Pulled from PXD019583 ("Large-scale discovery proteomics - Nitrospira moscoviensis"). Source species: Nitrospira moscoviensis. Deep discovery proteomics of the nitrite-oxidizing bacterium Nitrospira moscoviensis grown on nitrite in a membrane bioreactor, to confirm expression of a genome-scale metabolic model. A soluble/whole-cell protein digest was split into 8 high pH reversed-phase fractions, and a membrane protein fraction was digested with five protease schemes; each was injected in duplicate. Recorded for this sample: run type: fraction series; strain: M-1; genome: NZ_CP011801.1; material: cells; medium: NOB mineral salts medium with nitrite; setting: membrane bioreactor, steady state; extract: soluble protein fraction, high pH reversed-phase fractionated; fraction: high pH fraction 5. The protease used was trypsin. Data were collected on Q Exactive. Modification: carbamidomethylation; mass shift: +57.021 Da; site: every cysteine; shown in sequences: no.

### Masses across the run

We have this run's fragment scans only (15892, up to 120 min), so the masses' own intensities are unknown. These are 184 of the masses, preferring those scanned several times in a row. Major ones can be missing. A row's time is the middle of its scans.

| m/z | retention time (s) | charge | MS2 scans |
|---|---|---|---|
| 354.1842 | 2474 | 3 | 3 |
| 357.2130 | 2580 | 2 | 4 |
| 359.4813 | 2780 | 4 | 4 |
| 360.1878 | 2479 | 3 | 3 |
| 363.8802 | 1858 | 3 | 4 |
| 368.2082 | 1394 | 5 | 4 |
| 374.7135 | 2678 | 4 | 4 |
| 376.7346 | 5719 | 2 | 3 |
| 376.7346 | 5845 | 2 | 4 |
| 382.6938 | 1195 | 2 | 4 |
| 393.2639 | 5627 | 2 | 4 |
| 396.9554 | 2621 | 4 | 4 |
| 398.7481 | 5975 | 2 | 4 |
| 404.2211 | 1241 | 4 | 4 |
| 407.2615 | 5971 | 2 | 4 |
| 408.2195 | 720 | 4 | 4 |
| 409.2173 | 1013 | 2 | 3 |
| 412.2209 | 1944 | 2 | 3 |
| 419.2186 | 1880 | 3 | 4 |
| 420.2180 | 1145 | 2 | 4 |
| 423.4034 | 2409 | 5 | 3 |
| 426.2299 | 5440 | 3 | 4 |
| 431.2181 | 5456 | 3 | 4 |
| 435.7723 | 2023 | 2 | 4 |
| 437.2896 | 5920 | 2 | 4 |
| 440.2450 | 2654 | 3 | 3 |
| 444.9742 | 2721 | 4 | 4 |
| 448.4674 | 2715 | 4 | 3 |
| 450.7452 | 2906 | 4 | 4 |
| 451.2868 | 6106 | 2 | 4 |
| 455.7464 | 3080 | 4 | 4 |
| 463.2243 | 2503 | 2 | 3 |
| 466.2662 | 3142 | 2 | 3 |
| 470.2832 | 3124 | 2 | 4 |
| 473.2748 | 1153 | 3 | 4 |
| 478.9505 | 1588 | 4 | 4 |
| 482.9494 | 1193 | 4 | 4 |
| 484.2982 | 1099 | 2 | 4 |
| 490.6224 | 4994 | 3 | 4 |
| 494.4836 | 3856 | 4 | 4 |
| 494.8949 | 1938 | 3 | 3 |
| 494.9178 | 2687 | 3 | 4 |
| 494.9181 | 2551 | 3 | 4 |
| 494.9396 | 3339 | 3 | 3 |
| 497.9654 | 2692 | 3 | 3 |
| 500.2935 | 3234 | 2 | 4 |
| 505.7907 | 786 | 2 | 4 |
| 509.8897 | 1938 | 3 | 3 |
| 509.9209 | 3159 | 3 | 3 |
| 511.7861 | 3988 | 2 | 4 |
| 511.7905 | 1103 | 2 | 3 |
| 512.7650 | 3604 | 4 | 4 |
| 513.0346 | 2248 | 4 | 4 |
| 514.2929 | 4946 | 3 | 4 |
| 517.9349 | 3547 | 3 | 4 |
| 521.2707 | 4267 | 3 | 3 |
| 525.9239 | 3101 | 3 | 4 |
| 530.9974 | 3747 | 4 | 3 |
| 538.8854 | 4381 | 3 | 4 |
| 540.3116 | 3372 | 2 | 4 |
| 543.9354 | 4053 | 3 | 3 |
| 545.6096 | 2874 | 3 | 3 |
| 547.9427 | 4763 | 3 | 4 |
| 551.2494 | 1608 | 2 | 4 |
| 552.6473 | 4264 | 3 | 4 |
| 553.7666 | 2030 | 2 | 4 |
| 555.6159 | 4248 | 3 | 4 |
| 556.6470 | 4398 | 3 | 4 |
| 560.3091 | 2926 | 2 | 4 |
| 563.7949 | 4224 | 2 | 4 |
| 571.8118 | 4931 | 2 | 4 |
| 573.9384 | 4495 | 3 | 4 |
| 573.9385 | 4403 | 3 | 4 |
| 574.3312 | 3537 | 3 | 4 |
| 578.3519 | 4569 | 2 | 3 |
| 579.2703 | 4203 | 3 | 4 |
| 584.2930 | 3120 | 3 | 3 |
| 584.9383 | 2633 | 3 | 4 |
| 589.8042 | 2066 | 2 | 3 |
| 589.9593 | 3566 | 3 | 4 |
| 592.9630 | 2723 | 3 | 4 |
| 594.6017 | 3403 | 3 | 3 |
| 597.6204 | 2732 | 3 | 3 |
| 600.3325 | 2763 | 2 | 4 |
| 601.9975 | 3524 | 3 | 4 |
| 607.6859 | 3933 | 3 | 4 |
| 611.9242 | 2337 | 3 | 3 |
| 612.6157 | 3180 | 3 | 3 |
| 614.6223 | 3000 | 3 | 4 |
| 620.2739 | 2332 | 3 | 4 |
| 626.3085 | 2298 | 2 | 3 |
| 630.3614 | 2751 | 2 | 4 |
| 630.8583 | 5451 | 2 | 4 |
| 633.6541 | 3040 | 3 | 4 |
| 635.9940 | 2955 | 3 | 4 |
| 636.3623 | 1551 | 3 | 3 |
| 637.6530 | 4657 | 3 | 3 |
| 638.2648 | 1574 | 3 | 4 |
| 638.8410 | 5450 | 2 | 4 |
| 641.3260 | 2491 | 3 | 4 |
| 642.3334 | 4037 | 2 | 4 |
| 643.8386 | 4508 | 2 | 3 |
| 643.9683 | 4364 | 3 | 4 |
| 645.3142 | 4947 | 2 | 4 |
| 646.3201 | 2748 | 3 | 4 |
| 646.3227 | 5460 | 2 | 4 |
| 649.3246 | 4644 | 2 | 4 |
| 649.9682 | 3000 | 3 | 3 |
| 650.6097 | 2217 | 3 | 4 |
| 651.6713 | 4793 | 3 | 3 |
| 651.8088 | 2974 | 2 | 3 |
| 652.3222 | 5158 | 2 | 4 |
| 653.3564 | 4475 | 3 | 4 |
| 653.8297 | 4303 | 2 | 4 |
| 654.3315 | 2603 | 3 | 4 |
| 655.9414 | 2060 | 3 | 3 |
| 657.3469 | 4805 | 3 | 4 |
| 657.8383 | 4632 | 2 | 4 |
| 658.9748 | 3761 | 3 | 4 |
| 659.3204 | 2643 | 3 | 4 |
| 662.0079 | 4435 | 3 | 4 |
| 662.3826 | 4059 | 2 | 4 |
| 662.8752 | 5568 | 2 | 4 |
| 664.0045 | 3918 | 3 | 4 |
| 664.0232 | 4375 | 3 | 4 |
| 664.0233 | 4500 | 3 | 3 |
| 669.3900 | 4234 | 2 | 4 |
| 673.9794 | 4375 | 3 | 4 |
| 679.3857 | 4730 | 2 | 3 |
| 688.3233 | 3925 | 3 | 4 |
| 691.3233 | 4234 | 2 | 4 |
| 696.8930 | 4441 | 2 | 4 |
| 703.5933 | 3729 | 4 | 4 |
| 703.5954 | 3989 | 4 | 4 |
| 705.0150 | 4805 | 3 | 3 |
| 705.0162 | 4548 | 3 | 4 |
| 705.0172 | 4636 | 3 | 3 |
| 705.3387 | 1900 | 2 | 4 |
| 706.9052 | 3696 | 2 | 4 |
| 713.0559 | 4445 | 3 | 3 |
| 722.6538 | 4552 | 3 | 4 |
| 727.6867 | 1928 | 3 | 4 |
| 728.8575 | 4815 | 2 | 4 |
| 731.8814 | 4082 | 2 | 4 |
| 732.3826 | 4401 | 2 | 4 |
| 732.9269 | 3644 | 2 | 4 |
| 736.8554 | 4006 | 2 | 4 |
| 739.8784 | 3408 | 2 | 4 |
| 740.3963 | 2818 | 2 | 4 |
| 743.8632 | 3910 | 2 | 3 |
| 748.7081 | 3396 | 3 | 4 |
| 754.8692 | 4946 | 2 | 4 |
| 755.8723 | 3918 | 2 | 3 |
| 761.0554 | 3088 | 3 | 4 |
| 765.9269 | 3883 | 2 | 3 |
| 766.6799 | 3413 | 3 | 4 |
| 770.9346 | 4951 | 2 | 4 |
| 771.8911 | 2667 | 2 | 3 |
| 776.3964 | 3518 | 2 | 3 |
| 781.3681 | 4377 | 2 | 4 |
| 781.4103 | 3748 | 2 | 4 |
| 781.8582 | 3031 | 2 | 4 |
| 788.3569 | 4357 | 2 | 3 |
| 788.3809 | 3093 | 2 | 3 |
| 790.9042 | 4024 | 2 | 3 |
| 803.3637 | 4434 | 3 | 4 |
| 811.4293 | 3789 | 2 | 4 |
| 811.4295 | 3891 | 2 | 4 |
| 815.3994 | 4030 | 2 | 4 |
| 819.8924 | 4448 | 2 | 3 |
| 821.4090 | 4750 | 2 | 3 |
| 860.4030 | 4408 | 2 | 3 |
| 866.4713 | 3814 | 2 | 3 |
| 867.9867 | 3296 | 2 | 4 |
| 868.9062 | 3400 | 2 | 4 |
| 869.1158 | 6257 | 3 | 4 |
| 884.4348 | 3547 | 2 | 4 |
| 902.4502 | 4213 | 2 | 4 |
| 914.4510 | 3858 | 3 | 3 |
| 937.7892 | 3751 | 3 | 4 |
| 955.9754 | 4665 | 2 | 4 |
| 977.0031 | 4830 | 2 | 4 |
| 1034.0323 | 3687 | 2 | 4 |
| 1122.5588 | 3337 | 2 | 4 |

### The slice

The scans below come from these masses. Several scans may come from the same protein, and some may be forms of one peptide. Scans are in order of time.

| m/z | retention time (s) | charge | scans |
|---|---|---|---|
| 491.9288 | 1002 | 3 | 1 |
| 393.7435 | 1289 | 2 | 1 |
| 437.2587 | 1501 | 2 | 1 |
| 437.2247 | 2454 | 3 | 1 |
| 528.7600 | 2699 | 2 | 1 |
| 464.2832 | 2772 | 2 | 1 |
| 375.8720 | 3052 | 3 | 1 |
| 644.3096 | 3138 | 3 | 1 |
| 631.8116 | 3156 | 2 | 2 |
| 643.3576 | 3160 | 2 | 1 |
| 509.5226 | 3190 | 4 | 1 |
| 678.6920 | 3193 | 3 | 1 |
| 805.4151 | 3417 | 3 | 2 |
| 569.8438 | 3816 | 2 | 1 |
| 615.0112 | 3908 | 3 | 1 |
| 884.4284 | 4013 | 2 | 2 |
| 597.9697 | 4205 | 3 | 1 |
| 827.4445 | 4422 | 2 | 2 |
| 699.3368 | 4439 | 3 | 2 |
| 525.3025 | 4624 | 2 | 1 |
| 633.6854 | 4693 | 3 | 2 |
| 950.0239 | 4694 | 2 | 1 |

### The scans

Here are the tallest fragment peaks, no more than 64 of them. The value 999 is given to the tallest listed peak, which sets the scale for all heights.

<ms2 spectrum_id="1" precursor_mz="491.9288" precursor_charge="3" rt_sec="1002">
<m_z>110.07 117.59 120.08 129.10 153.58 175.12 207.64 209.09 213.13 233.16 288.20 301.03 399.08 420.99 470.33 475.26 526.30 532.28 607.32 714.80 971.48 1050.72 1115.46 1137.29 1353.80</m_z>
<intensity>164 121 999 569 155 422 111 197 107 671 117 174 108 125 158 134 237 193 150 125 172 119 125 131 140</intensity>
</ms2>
Fragment assignments: 110.07: Imm-H, 120.08: Imm-F, 175.12: y1, 213.13: y3++, 233.16: a2, 288.20: y2, 526.30: y4, 607.32: y10++, 971.48: y8
Peptide: FINKETSQTHLR
Estimated probability: 0.99
From: Putative Peptidase M16 (NITMOv2_4602, A0A0K2GJE6)

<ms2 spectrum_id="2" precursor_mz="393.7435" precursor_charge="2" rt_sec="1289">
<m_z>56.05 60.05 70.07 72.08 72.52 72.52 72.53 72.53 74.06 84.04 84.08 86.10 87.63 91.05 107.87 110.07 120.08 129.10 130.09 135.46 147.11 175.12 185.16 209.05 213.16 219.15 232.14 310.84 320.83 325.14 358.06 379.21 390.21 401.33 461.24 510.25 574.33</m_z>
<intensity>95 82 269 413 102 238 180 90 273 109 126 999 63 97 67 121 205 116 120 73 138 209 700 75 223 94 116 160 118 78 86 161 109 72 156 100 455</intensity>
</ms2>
Fragment assignments: 72.08: Imm-V, 74.06: Imm-T, 86.10: Imm-L/I, 175.12: y1, 185.16: a2, 213.16: b2, 232.14: y2, 390.21: y4, 461.24: y5, 574.33: y6
Peptide: LVLATGGR
Estimated probability: 0.85
Other candidates: VILAQSR [0.15]
The evidence is split between these peptides.
From: Putative Oxidoreductase with FAD/NAD(P)-binding domain (NITMOv2_4645, A0A0K2GJ98)

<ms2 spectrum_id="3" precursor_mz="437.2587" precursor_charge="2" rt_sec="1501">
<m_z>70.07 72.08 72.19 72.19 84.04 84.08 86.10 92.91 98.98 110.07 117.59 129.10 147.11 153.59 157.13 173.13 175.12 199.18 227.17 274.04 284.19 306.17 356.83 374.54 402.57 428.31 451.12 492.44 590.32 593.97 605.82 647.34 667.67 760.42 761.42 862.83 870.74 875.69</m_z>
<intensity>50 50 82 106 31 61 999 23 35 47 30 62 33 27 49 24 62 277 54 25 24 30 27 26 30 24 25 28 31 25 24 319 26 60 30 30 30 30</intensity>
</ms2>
Fragment assignments: 86.10: Imm-L/I, 175.12: y1, 199.18: a2, 227.17: b2, 590.32: y5, 647.34: y6, 760.42: y7
Peptide: ILGSTNIR
Estimated probability: 0.95
From: ABC-type transport auxiliary lipoprotein component domain-containing protein (NITMOv2_0079, A0A0K2G6C7)

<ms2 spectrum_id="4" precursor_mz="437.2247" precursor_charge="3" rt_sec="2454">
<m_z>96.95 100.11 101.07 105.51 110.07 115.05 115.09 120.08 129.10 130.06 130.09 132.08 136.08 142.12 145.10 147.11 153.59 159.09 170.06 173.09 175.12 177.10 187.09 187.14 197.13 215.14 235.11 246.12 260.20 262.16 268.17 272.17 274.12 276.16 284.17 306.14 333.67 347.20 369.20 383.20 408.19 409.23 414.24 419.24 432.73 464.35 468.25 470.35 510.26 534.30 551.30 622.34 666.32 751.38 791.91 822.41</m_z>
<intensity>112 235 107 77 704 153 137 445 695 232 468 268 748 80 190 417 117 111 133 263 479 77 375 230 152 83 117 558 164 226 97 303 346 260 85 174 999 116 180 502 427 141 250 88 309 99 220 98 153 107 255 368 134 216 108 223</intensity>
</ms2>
Fragment assignments: 110.07: Imm-H, 159.09: Imm-W, 175.12: y1, 246.12: a2, 272.17: y2, 274.12: b2, 276.16: y5++, 409.23: y3, 510.26: y10-NH3++, 551.30: y5, 622.34: y6, 751.38: y7, 822.41: y8
Peptide: SWLTAEAAAHPR
Estimated probability: 0.98
From: Putative Oxidoreductase with FAD/NAD(P)-binding domain (NITMOv2_4645, A0A0K2GJ98)

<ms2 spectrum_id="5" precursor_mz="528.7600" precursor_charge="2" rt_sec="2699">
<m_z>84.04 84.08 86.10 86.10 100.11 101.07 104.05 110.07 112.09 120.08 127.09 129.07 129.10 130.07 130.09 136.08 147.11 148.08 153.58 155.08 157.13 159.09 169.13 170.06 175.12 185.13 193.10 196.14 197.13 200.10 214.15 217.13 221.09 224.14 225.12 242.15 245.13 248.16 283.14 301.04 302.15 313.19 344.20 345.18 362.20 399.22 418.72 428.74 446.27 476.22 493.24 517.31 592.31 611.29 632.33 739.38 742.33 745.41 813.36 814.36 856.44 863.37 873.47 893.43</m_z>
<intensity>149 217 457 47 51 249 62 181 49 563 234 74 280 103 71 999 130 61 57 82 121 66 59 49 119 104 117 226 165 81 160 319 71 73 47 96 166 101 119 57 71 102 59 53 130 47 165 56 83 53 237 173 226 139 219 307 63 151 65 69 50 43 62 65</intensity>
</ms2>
Fragment assignments: 84.08: Imm-K-NH3, 104.05: Imm-M, 120.08: Imm-F, 129.10: y1-H2O, 130.09: y1-NH3, 136.08: Imm-Y, 147.11: y1, 193.10: a2, 221.09: b2, 248.16: y2, 302.15: int. GPF, 344.20: y3-H2O, 345.18: y3-NH3, 362.20: y3, 418.72: y7++, 476.22: y4-NH3, 493.24: y4, 592.31: y5, 739.38: y6, 893.43: y8
Peptide: YGPFVMNTK
Estimated probability: 0.99
From: Putative Quercetin 2,3-dioxygenase (NITMOv2_0011, A0A0K2G6A6)

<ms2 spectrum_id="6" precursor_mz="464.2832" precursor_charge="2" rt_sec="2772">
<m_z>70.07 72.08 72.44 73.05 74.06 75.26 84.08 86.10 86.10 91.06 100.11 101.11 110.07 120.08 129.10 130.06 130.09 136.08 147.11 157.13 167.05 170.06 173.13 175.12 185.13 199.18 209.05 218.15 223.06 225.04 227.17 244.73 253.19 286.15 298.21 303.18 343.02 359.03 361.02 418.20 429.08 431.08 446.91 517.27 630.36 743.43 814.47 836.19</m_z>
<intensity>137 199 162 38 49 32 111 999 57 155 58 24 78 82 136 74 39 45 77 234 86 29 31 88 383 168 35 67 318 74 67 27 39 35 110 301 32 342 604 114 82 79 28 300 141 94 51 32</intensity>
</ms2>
Fragment assignments: 72.08: Imm-V, 86.10: Imm-L/I, 157.13: a2, 175.12: y1, 185.13: b2, 199.18: int. LI-CO, 227.17: int. LI, 286.15: y3-NH3, 298.21: b3, 303.18: y3, 418.20: y4, 517.27: y5, 630.36: y6, 743.43: y7, 814.47: y8
Peptide: LALIVDAGR
Estimated probability: 0.99
From: L-threonylcarbamoyladenylate synthase (NITMOv2_2048, A0A0K2GBZ3)

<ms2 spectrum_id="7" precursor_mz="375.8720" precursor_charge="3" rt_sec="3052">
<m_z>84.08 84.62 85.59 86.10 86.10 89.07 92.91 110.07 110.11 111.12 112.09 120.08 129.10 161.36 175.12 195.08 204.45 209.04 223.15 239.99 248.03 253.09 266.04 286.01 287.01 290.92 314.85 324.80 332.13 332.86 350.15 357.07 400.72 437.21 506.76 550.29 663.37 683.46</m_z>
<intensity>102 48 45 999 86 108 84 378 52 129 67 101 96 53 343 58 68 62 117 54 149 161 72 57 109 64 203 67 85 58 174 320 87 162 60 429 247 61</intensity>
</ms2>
Fragment assignments: 86.10: Imm-L/I, 110.07: Imm-H, 112.09: Imm-R-NH3, 120.08: Imm-F, 175.12: y1, 253.09: int. DH, 350.15: int. PDH, 400.72: y6++, 437.21: y3, 506.76: y8++, 550.29: y4, 663.37: y5
Peptide: LPDHILFDR
Estimated probability: 0.99
From: Carbamoyltransferase (NITMOv2_0344, A0A0K2G849)

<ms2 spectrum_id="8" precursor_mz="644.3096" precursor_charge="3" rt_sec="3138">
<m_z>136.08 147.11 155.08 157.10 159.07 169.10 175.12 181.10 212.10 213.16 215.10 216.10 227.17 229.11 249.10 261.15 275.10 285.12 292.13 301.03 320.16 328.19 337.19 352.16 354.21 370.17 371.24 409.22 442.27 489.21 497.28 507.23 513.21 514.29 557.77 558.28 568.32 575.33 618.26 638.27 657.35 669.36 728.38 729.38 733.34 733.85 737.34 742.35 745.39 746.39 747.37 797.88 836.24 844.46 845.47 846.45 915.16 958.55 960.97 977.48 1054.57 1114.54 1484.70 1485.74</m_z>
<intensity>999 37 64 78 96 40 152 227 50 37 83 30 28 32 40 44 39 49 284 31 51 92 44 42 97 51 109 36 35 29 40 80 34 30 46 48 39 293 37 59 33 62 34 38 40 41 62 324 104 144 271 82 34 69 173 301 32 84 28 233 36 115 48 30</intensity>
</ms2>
Fragment assignments: 136.08: Imm-Y, 155.08: int. PG, 157.10: b2, 175.12: y1, 292.13: int. YQ, 320.16: b3, 354.21: y3-NH3, 370.17: int. QPGS, 371.24: y3, 507.23: int. PGSQH, 557.77: y10++, 558.28: y10++ isotope, 575.33: y5, 638.27: int. PGSQHM, 733.34: y14-H2O++, 742.35: y14++, 747.37: y7, 797.88: y15-NH3++, 846.45: y8, 977.48: y9, 1114.54: y10
Peptide: GVYQPGSQHMVGDGFPVR
Estimated probability: 0.99
From: Putative Quercetin 2,3-dioxygenase (NITMOv2_0011, A0A0K2G6A6)

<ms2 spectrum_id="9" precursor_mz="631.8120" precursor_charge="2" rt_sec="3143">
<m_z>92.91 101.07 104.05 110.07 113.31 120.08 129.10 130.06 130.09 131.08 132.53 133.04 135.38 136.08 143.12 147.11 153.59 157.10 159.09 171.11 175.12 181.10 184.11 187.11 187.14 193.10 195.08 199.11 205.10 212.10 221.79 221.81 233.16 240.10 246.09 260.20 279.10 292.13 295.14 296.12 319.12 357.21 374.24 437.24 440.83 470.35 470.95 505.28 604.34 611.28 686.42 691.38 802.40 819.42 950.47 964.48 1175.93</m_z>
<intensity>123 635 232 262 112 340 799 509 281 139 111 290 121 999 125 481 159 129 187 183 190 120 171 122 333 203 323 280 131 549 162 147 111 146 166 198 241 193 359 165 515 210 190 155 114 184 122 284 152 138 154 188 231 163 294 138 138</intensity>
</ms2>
Fragment assignments: 101.07: Imm-Q, 104.05: Imm-M, 129.10: y1-H2O, 130.09: y1-NH3, 147.11: y1, 184.11: a2, 195.08: b2-NH3, 212.10: b2, 260.20: y2, 295.14: b3-H2O, 296.12: b3-NH3, 357.21: y3-NH3, 374.24: y3, 505.28: y4, 604.34: y5, 691.38: y6, 802.40: y7-NH3, 950.47: y8
Peptide: NPTMQSVMNLK
Estimated probability: 0.99
From: Carbamoyltransferase (NITMOv2_0344, A0A0K2G849)

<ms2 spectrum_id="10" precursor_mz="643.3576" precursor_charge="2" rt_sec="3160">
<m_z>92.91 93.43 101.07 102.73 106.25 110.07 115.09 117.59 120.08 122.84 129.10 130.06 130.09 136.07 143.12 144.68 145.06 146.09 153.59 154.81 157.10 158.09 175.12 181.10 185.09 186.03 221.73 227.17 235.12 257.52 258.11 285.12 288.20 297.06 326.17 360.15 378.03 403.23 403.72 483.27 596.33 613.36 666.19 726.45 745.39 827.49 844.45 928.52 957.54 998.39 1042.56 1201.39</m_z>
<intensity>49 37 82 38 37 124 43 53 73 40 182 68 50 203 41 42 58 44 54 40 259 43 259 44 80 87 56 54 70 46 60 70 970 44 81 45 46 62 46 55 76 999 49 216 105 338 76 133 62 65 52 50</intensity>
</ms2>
Fragment assignments: 129.10: a2, 145.06: int. GS, 157.10: b2, 158.09: y1-NH3, 175.12: y1, 288.20: y2, 326.17: int. PLD, 360.15: int. GSNT, 403.23: y3, 596.33: y5-NH3, 613.36: y5, 726.45: y6, 827.49: y7
Peptide: VGSNTTIPLDLR
Estimated probability: 0.99
From: Acetoacetate metabolism regulatory protein AtoC (atoC, A0A0K2GEA7)

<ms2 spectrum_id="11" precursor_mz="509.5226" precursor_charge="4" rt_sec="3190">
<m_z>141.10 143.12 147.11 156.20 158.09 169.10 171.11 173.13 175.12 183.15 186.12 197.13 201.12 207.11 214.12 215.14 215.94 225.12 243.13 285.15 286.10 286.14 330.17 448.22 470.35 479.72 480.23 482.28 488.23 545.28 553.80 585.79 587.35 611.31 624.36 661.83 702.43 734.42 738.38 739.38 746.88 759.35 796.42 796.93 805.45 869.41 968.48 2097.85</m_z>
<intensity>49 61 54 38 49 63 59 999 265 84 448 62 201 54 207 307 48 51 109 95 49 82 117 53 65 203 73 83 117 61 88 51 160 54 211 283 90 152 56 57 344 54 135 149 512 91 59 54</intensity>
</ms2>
Fragment assignments: 143.12: int. GI-CO, 158.09: y1-NH3, 171.11: int. GI, 173.13: a2, 175.12: y1, 197.13: int. IT-H2O, 201.12: b2, 215.14: int. IT, 225.12: int. IE-H2O, 243.13: int. IE, 330.17: b3, 482.28: y4, 545.28: y10-NH3++, 553.80: y10++, 611.31: y11++, 624.36: y6, 661.83: y12++, 739.38: y7, 746.88: y14++, 796.42: y15++, 796.93: y15++ isotope
Peptide: SIEIVGITDRNPDAAGLHR picked at isotope +1
Estimated probability: 0.99
From: histidine kinase (NITMOv2_4092, A0A0K2GHZ9)

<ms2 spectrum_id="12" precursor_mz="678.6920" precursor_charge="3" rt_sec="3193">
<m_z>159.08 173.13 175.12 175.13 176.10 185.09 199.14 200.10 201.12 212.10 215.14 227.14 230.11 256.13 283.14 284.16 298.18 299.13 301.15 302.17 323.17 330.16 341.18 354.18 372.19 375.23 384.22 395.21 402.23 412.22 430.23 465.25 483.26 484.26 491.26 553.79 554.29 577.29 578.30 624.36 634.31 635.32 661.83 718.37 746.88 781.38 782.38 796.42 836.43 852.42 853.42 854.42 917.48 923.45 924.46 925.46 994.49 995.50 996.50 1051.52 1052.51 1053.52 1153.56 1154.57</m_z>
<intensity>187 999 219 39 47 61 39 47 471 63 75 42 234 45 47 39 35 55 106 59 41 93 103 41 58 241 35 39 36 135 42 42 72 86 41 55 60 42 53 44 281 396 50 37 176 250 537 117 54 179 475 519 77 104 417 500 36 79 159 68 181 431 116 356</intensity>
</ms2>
Fragment assignments: 173.13: a2, 175.12: y1, 200.10: int. AAG, 201.12: b2, 302.17: a3, 330.16: b3, 553.79: y10++, 554.29: y10++ isotope, 624.36: y6, 661.83: y12++, 718.37: y13++, 746.88: y14++, 796.42: y15++, 836.43: y8, 917.48: y17++
Peptide: SIEIVGITDRNPDAAGLHR
Estimated probability: 0.99
From: histidine kinase (NITMOv2_4092, A0A0K2GHZ9)

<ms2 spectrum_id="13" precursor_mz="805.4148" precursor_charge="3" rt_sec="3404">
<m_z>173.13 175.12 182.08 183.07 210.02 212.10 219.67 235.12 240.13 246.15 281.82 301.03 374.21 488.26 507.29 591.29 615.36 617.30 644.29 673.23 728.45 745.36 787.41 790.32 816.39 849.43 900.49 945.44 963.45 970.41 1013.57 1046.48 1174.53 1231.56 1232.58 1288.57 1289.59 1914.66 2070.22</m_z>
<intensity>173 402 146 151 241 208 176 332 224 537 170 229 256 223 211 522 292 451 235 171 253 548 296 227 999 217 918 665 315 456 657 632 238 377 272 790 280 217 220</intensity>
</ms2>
Fragment assignments: 175.12: y1, 235.12: int. PH, 246.15: y2, 374.21: y3, 488.26: y4, 507.29: b10++, 591.29: b6, 617.30: y5, 745.36: y6, 787.41: b8, 816.39: y7, 900.49: b9, 945.44: y8, 1013.57: b10, 1046.48: y9, 1174.53: y11, 1231.56: y12, 1288.57: y13
Peptide: AVDPHAPVIILGGGATEAQENQAR
Estimated probability: 0.99
From: Putative Response regulator, CheY-like (NITMOv2_4440, A0A0K2GIW9)

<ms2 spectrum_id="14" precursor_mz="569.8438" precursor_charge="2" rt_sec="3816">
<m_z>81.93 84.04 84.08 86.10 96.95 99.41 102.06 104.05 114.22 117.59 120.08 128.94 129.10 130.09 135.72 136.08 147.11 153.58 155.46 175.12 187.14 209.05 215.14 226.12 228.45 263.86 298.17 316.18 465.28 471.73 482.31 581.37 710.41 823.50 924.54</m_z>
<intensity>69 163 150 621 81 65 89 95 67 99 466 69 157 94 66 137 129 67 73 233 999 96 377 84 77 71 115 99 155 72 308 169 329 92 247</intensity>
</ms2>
Fragment assignments: 84.04: Imm-E-H2O, 86.10: Imm-L/I, 102.06: Imm-E, 175.12: y1, 187.14: a2, 215.14: b2, 298.17: b3-H2O, 316.18: b3, 465.28: y4-NH3, 482.31: y4, 581.37: y5, 710.41: y6, 823.50: y7, 924.54: y8
Peptide: TITIEVPPLR
Estimated probability: 0.99
From: Acetoacetate metabolism regulatory protein AtoC (atoC, A0A0K2GEA7)

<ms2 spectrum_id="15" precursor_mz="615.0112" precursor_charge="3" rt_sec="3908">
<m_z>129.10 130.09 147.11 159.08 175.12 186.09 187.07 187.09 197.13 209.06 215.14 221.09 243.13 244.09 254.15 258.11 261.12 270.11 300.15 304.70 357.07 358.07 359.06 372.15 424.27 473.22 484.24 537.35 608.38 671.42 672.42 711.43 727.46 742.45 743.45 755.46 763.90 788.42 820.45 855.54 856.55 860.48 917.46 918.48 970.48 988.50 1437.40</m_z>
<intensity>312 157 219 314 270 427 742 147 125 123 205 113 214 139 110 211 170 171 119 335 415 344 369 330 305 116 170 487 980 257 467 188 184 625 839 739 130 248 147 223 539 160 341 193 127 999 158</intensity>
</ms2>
Fragment assignments: nothing assigned
Peptide: unassigned
Several fragments fit a peptide of similar m/z: RAPVIAFVAEGERELGK (3+, m/z 614.68): 147.11: y1, 424.27: b4, 537.35: b5, 608.38: b6, 755.46: b7, 788.42: y7, 917.46: y8, 988.50: y9

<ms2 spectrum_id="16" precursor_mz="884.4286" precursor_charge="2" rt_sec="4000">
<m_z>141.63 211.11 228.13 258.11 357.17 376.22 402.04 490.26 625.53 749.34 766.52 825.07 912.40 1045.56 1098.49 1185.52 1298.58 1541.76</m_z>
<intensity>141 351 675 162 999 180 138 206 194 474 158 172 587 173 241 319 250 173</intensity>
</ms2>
Fragment assignments: 211.11: b2-NH3, 228.13: b2, 258.11: int. QE, 357.17: b3, 376.22: y4, 490.26: y5, 749.34: y8, 912.40: y9, 1098.49: y10, 1185.52: y11, 1298.58: y12
Peptide: VQEILSWYGSDNAGTK
Estimated probability: 0.99
From: fructose-bisphosphate aldolase (fbaB, A0A0K2GFX6)

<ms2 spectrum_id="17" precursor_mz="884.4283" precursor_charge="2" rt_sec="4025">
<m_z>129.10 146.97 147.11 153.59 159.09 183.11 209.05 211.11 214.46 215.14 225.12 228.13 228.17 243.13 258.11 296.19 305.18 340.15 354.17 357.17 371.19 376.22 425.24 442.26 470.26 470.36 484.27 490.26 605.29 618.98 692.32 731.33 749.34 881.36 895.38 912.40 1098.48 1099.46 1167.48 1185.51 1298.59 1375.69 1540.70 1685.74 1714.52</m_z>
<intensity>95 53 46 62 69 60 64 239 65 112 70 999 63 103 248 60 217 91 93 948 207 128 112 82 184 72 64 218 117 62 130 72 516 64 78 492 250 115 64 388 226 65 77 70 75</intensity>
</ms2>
Same precursor as scan 16 and at about the same time. Recurring here: that scan's b3, y4, y5, y8, y9, y10, y11 and y12.
Fragment assignments: 129.10: y1-H2O, 147.11: y1, 159.09: Imm-W, 211.11: b2-NH3, 215.14: int. EI-CO, 225.12: int. EI-H2O, 228.13: b2, 243.13: int. EI, 258.11: int. QE, 305.18: y3, 340.15: b3-NH3, 357.17: b3, 371.19: int. QEI, 376.22: y4, 442.26: a4, 470.26: b4, 484.27: int. QEIL, 490.26: y5, 605.29: y6, 692.32: y7, 731.33: y8-H2O, 749.34: y8, 912.40: y9, 1098.48: y10, 1185.51: y11, 1298.59: y12
Peptide: VQEILSWYGSDNAGTK
Estimated probability: 0.99
From: fructose-bisphosphate aldolase (fbaB, A0A0K2GFX6)

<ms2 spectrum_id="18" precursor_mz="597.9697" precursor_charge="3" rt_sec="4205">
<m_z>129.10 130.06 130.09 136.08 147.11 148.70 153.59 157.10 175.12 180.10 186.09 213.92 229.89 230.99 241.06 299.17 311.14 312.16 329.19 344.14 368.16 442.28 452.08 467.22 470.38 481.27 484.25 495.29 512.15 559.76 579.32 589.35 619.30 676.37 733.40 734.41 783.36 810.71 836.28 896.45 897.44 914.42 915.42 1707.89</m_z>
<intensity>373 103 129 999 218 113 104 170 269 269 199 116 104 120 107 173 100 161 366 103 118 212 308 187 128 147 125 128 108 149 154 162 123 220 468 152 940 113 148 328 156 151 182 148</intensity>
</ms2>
Fragment assignments: 136.08: Imm-Y, 175.12: y1, 312.16: y3-NH3, 329.19: y3, 442.28: y4, 589.35: y5, 676.37: y6, 733.40: y7, 783.36: b7, 896.45: b8
Peptide: ERGEPVDLYGSFLPGR
Estimated probability: 0.99
From: Putative Oxidoreductase with FAD/NAD(P)-binding domain (NITMOv2_4645, A0A0K2GJ98)

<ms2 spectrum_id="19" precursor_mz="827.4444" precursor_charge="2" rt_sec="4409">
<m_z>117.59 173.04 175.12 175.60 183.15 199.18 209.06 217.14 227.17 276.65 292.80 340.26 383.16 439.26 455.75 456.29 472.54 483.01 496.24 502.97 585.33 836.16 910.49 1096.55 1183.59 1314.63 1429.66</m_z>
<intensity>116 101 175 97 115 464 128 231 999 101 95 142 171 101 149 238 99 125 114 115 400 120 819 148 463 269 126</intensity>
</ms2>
Fragment assignments: 175.12: y1, 199.18: a2, 227.17: b2, 340.26: b3, 439.26: y4-NH3, 455.75: y8++, 456.29: y4, 585.33: y5, 910.49: y8, 1096.55: y10, 1183.59: y11, 1314.63: y12
Peptide: LLIMSGEPIDEPIAR
Estimated probability: 0.99
From: Putative Quercetin 2,3-dioxygenase (NITMOv2_0011, A0A0K2G6A6)

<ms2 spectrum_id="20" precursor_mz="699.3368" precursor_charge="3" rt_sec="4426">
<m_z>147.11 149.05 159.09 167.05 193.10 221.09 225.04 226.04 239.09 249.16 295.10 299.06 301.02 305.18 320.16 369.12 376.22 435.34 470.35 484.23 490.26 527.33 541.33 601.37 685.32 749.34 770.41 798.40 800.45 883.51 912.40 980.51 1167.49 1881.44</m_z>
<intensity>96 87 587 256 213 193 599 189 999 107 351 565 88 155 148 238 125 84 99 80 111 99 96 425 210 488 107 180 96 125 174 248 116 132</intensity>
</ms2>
Relative to scan 16, this peptide measures about 328.15 Da heavier. Shared peaks include scan 16's y4, y5, y8 and y9. Moved by the same mass: that scan's b3 to 685.32 (b6 here).
Fragment assignments: 147.11: y1, 159.09: Imm-W, 305.18: y3, 376.22: y4, 490.26: y5, 685.32: b6, 749.34: y8, 770.41: a7, 798.40: b7, 912.40: y9, 980.51: b9-H2O, 1167.49: y11-H2O
Peptide: GDRVQEILSWYGSDNAGTK
Estimated probability: 0.90
From: fructose-bisphosphate aldolase (fbaB, A0A0K2GFX6)

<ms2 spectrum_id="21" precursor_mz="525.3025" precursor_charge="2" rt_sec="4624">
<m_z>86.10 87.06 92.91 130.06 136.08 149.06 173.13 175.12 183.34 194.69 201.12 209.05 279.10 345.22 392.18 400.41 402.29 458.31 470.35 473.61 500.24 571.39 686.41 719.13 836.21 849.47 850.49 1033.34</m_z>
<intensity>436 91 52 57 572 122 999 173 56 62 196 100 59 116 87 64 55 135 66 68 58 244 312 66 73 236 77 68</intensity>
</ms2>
Fragment assignments: 86.10: Imm-L/I, 136.08: Imm-Y, 173.13: a2, 175.12: y1, 201.12: b2, 279.10: int. YD, 345.22: y3, 392.18: int. LYD, 458.31: y4, 571.39: y5, 686.41: y6, 849.47: y7
Peptide: SLYDLIAVR
Estimated probability: 0.99
From: Glycosyl transferase, family 2 (NITMOv2_4432, A0A0K2GJK4)

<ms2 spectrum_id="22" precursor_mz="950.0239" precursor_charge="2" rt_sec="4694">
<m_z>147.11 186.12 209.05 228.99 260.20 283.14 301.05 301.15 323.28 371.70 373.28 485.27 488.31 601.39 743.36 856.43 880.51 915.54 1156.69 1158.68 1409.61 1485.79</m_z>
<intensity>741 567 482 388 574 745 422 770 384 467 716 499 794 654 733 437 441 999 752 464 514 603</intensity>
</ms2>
Fragment assignments: 147.11: y1, 186.12: int. GK, 260.20: y2, 301.15: int. N[Deamidated]GK, 373.28: y3, 485.27: b5, 488.31: y4, 601.39: y5, 743.36: b7, 856.43: b8, 915.54: y9, 1156.69: y11, 1485.79: y14
Peptide: IN[Deamidated]GKAEEIQGGTVLDLLK
Estimated probability: 0.95
From: Putative Thiamine biosynthesis protein ThiS (NITMOv2_2396, A0A0K2GCX3)

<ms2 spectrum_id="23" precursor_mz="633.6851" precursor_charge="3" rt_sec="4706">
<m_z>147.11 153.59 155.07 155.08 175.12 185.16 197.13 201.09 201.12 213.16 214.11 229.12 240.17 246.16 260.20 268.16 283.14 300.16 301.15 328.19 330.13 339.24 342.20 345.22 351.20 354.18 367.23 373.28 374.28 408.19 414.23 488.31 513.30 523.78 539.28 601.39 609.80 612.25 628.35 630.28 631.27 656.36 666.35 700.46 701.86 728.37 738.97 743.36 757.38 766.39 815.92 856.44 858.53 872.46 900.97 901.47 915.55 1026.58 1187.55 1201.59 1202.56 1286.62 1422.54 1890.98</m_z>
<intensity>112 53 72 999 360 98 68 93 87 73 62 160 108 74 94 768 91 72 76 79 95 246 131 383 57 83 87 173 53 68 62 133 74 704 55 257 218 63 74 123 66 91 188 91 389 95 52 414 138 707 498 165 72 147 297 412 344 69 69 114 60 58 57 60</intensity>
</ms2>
The same neutral mass as scan 22, in a different charge state and at about the same time. Recurring here: that scan's b7, b8, y1, y2, y3, y4, y5 and y9.
Fragment assignments: 147.11: y1, 201.12: a2, 229.12: b2, 260.20: y2, 301.15: int. N[Deamidated]GK, 328.19: int. VLD, 330.13: int. AEE, 342.20: int. LDL, 373.28: y3, 488.31: y4, 513.30: y10-H2O++, 601.39: y5, 700.46: y6, 743.36: b7, 856.44: b8, 858.53: y8, 915.55: y9, 1026.58: y10-NH3
Peptide: IN[Deamidated]GKAEEIQGGTVLDLLK
Estimated probability: 0.98
From: Putative Thiamine biosynthesis protein ThiS (NITMOv2_2396, A0A0K2GCX3)

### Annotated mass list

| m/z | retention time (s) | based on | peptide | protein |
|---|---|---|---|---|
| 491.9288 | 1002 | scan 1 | FINKETSQTHLR | Putative Peptidase M16 (A0A0K2GJE6) |
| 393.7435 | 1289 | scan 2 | LVLATGGR | Putative Oxidoreductase with FAD/NAD(P)-binding domain (A0A0K2GJ98) |
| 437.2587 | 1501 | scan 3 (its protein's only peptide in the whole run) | ILGSTNIR | ABC-type transport auxiliary lipoprotein component domain-containing protein (A0A0K2G6C7) (rests on one peptide) |
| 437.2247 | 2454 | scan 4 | SWLTAEAAAHPR | Putative Oxidoreductase with FAD/NAD(P)-binding domain (A0A0K2GJ98) |
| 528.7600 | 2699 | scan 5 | YGPFVMNTK | Putative Quercetin 2,3-dioxygenase (A0A0K2G6A6) |
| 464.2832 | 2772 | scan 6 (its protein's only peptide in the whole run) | LALIVDAGR | L-threonylcarbamoyladenylate synthase (A0A0K2GBZ3) (rests on one peptide) |
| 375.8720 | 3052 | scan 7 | LPDHILFDR | Carbamoyltransferase (A0A0K2G849) |
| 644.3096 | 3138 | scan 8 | GVYQPGSQHMVGDGFPVR | Putative Quercetin 2,3-dioxygenase (A0A0K2G6A6) |
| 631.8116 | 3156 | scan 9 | NPTMQSVMNLK | Carbamoyltransferase (A0A0K2G849) |
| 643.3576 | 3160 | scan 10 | VGSNTTIPLDLR | atoC |
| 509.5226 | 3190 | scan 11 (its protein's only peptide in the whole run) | SIEIVGITDRNPDAAGLHR picked at isotope +1 | histidine kinase (A0A0K2GHZ9) (rests on one peptide) |
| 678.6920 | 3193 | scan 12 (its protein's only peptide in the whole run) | SIEIVGITDRNPDAAGLHR | histidine kinase (A0A0K2GHZ9) (rests on one peptide) |
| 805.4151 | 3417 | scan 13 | AVDPHAPVIILGGGATEAQENQAR | Putative Response regulator, CheY-like (A0A0K2GIW9) |
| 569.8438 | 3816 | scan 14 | TITIEVPPLR | atoC |
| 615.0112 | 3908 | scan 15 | no label | - |
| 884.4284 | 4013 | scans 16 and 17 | VQEILSWYGSDNAGTK | fbaB |
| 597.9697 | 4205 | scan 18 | ERGEPVDLYGSFLPGR | Putative Oxidoreductase with FAD/NAD(P)-binding domain (A0A0K2GJ98) |
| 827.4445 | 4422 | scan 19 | LLIMSGEPIDEPIAR | Putative Quercetin 2,3-dioxygenase (A0A0K2G6A6) |
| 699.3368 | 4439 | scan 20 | GDRVQEILSWYGSDNAGTK | fbaB |
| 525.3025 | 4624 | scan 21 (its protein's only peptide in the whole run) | SLYDLIAVR | Glycosyl transferase, family 2 (A0A0K2GJK4) (rests on one peptide) |
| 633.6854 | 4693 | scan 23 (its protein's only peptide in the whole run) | IN[Deamidated]GKAEEIQGGTVLDLLK | Putative Thiamine biosynthesis protein ThiS (A0A0K2GCX3) (rests on one peptide) |
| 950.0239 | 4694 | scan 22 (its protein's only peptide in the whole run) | IN[Deamidated]GKAEEIQGGTVLDLLK | Putative Thiamine biosynthesis protein ThiS (A0A0K2GCX3) (rests on one peptide) |

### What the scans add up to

- Scans 2, 4 and 18: 3 peptides of Putative Oxidoreductase with FAD/NAD(P)-binding domain (NITMOv2_4645, A0A0K2GJ98). These scans cover residues 163-170, 262-277 and 284-295 of its 417 residues.
- Scans 5, 8 and 19: 3 peptides of Putative Quercetin 2,3-dioxygenase (NITMOv2_0011, A0A0K2G6A6). These scans cover residues 13-30 and 252-275 of its 294 residues.
- Scans 7 and 9: 2 peptides of Carbamoyltransferase (NITMOv2_0344, A0A0K2G849). These scans cover residues 397-405 and 441-451 of its 615 residues.
- Scans 10 and 14: 2 peptides of Acetoacetate metabolism regulatory protein AtoC (atoC, A0A0K2GEA7). These scans cover residues 270-281 and 309-318 of its 458 residues.
- Scans 16, 17 and 20: 2 peptides of fructose-bisphosphate aldolase (fbaB, A0A0K2GFX6). These scans cover residues 2-20 of its 307 residues.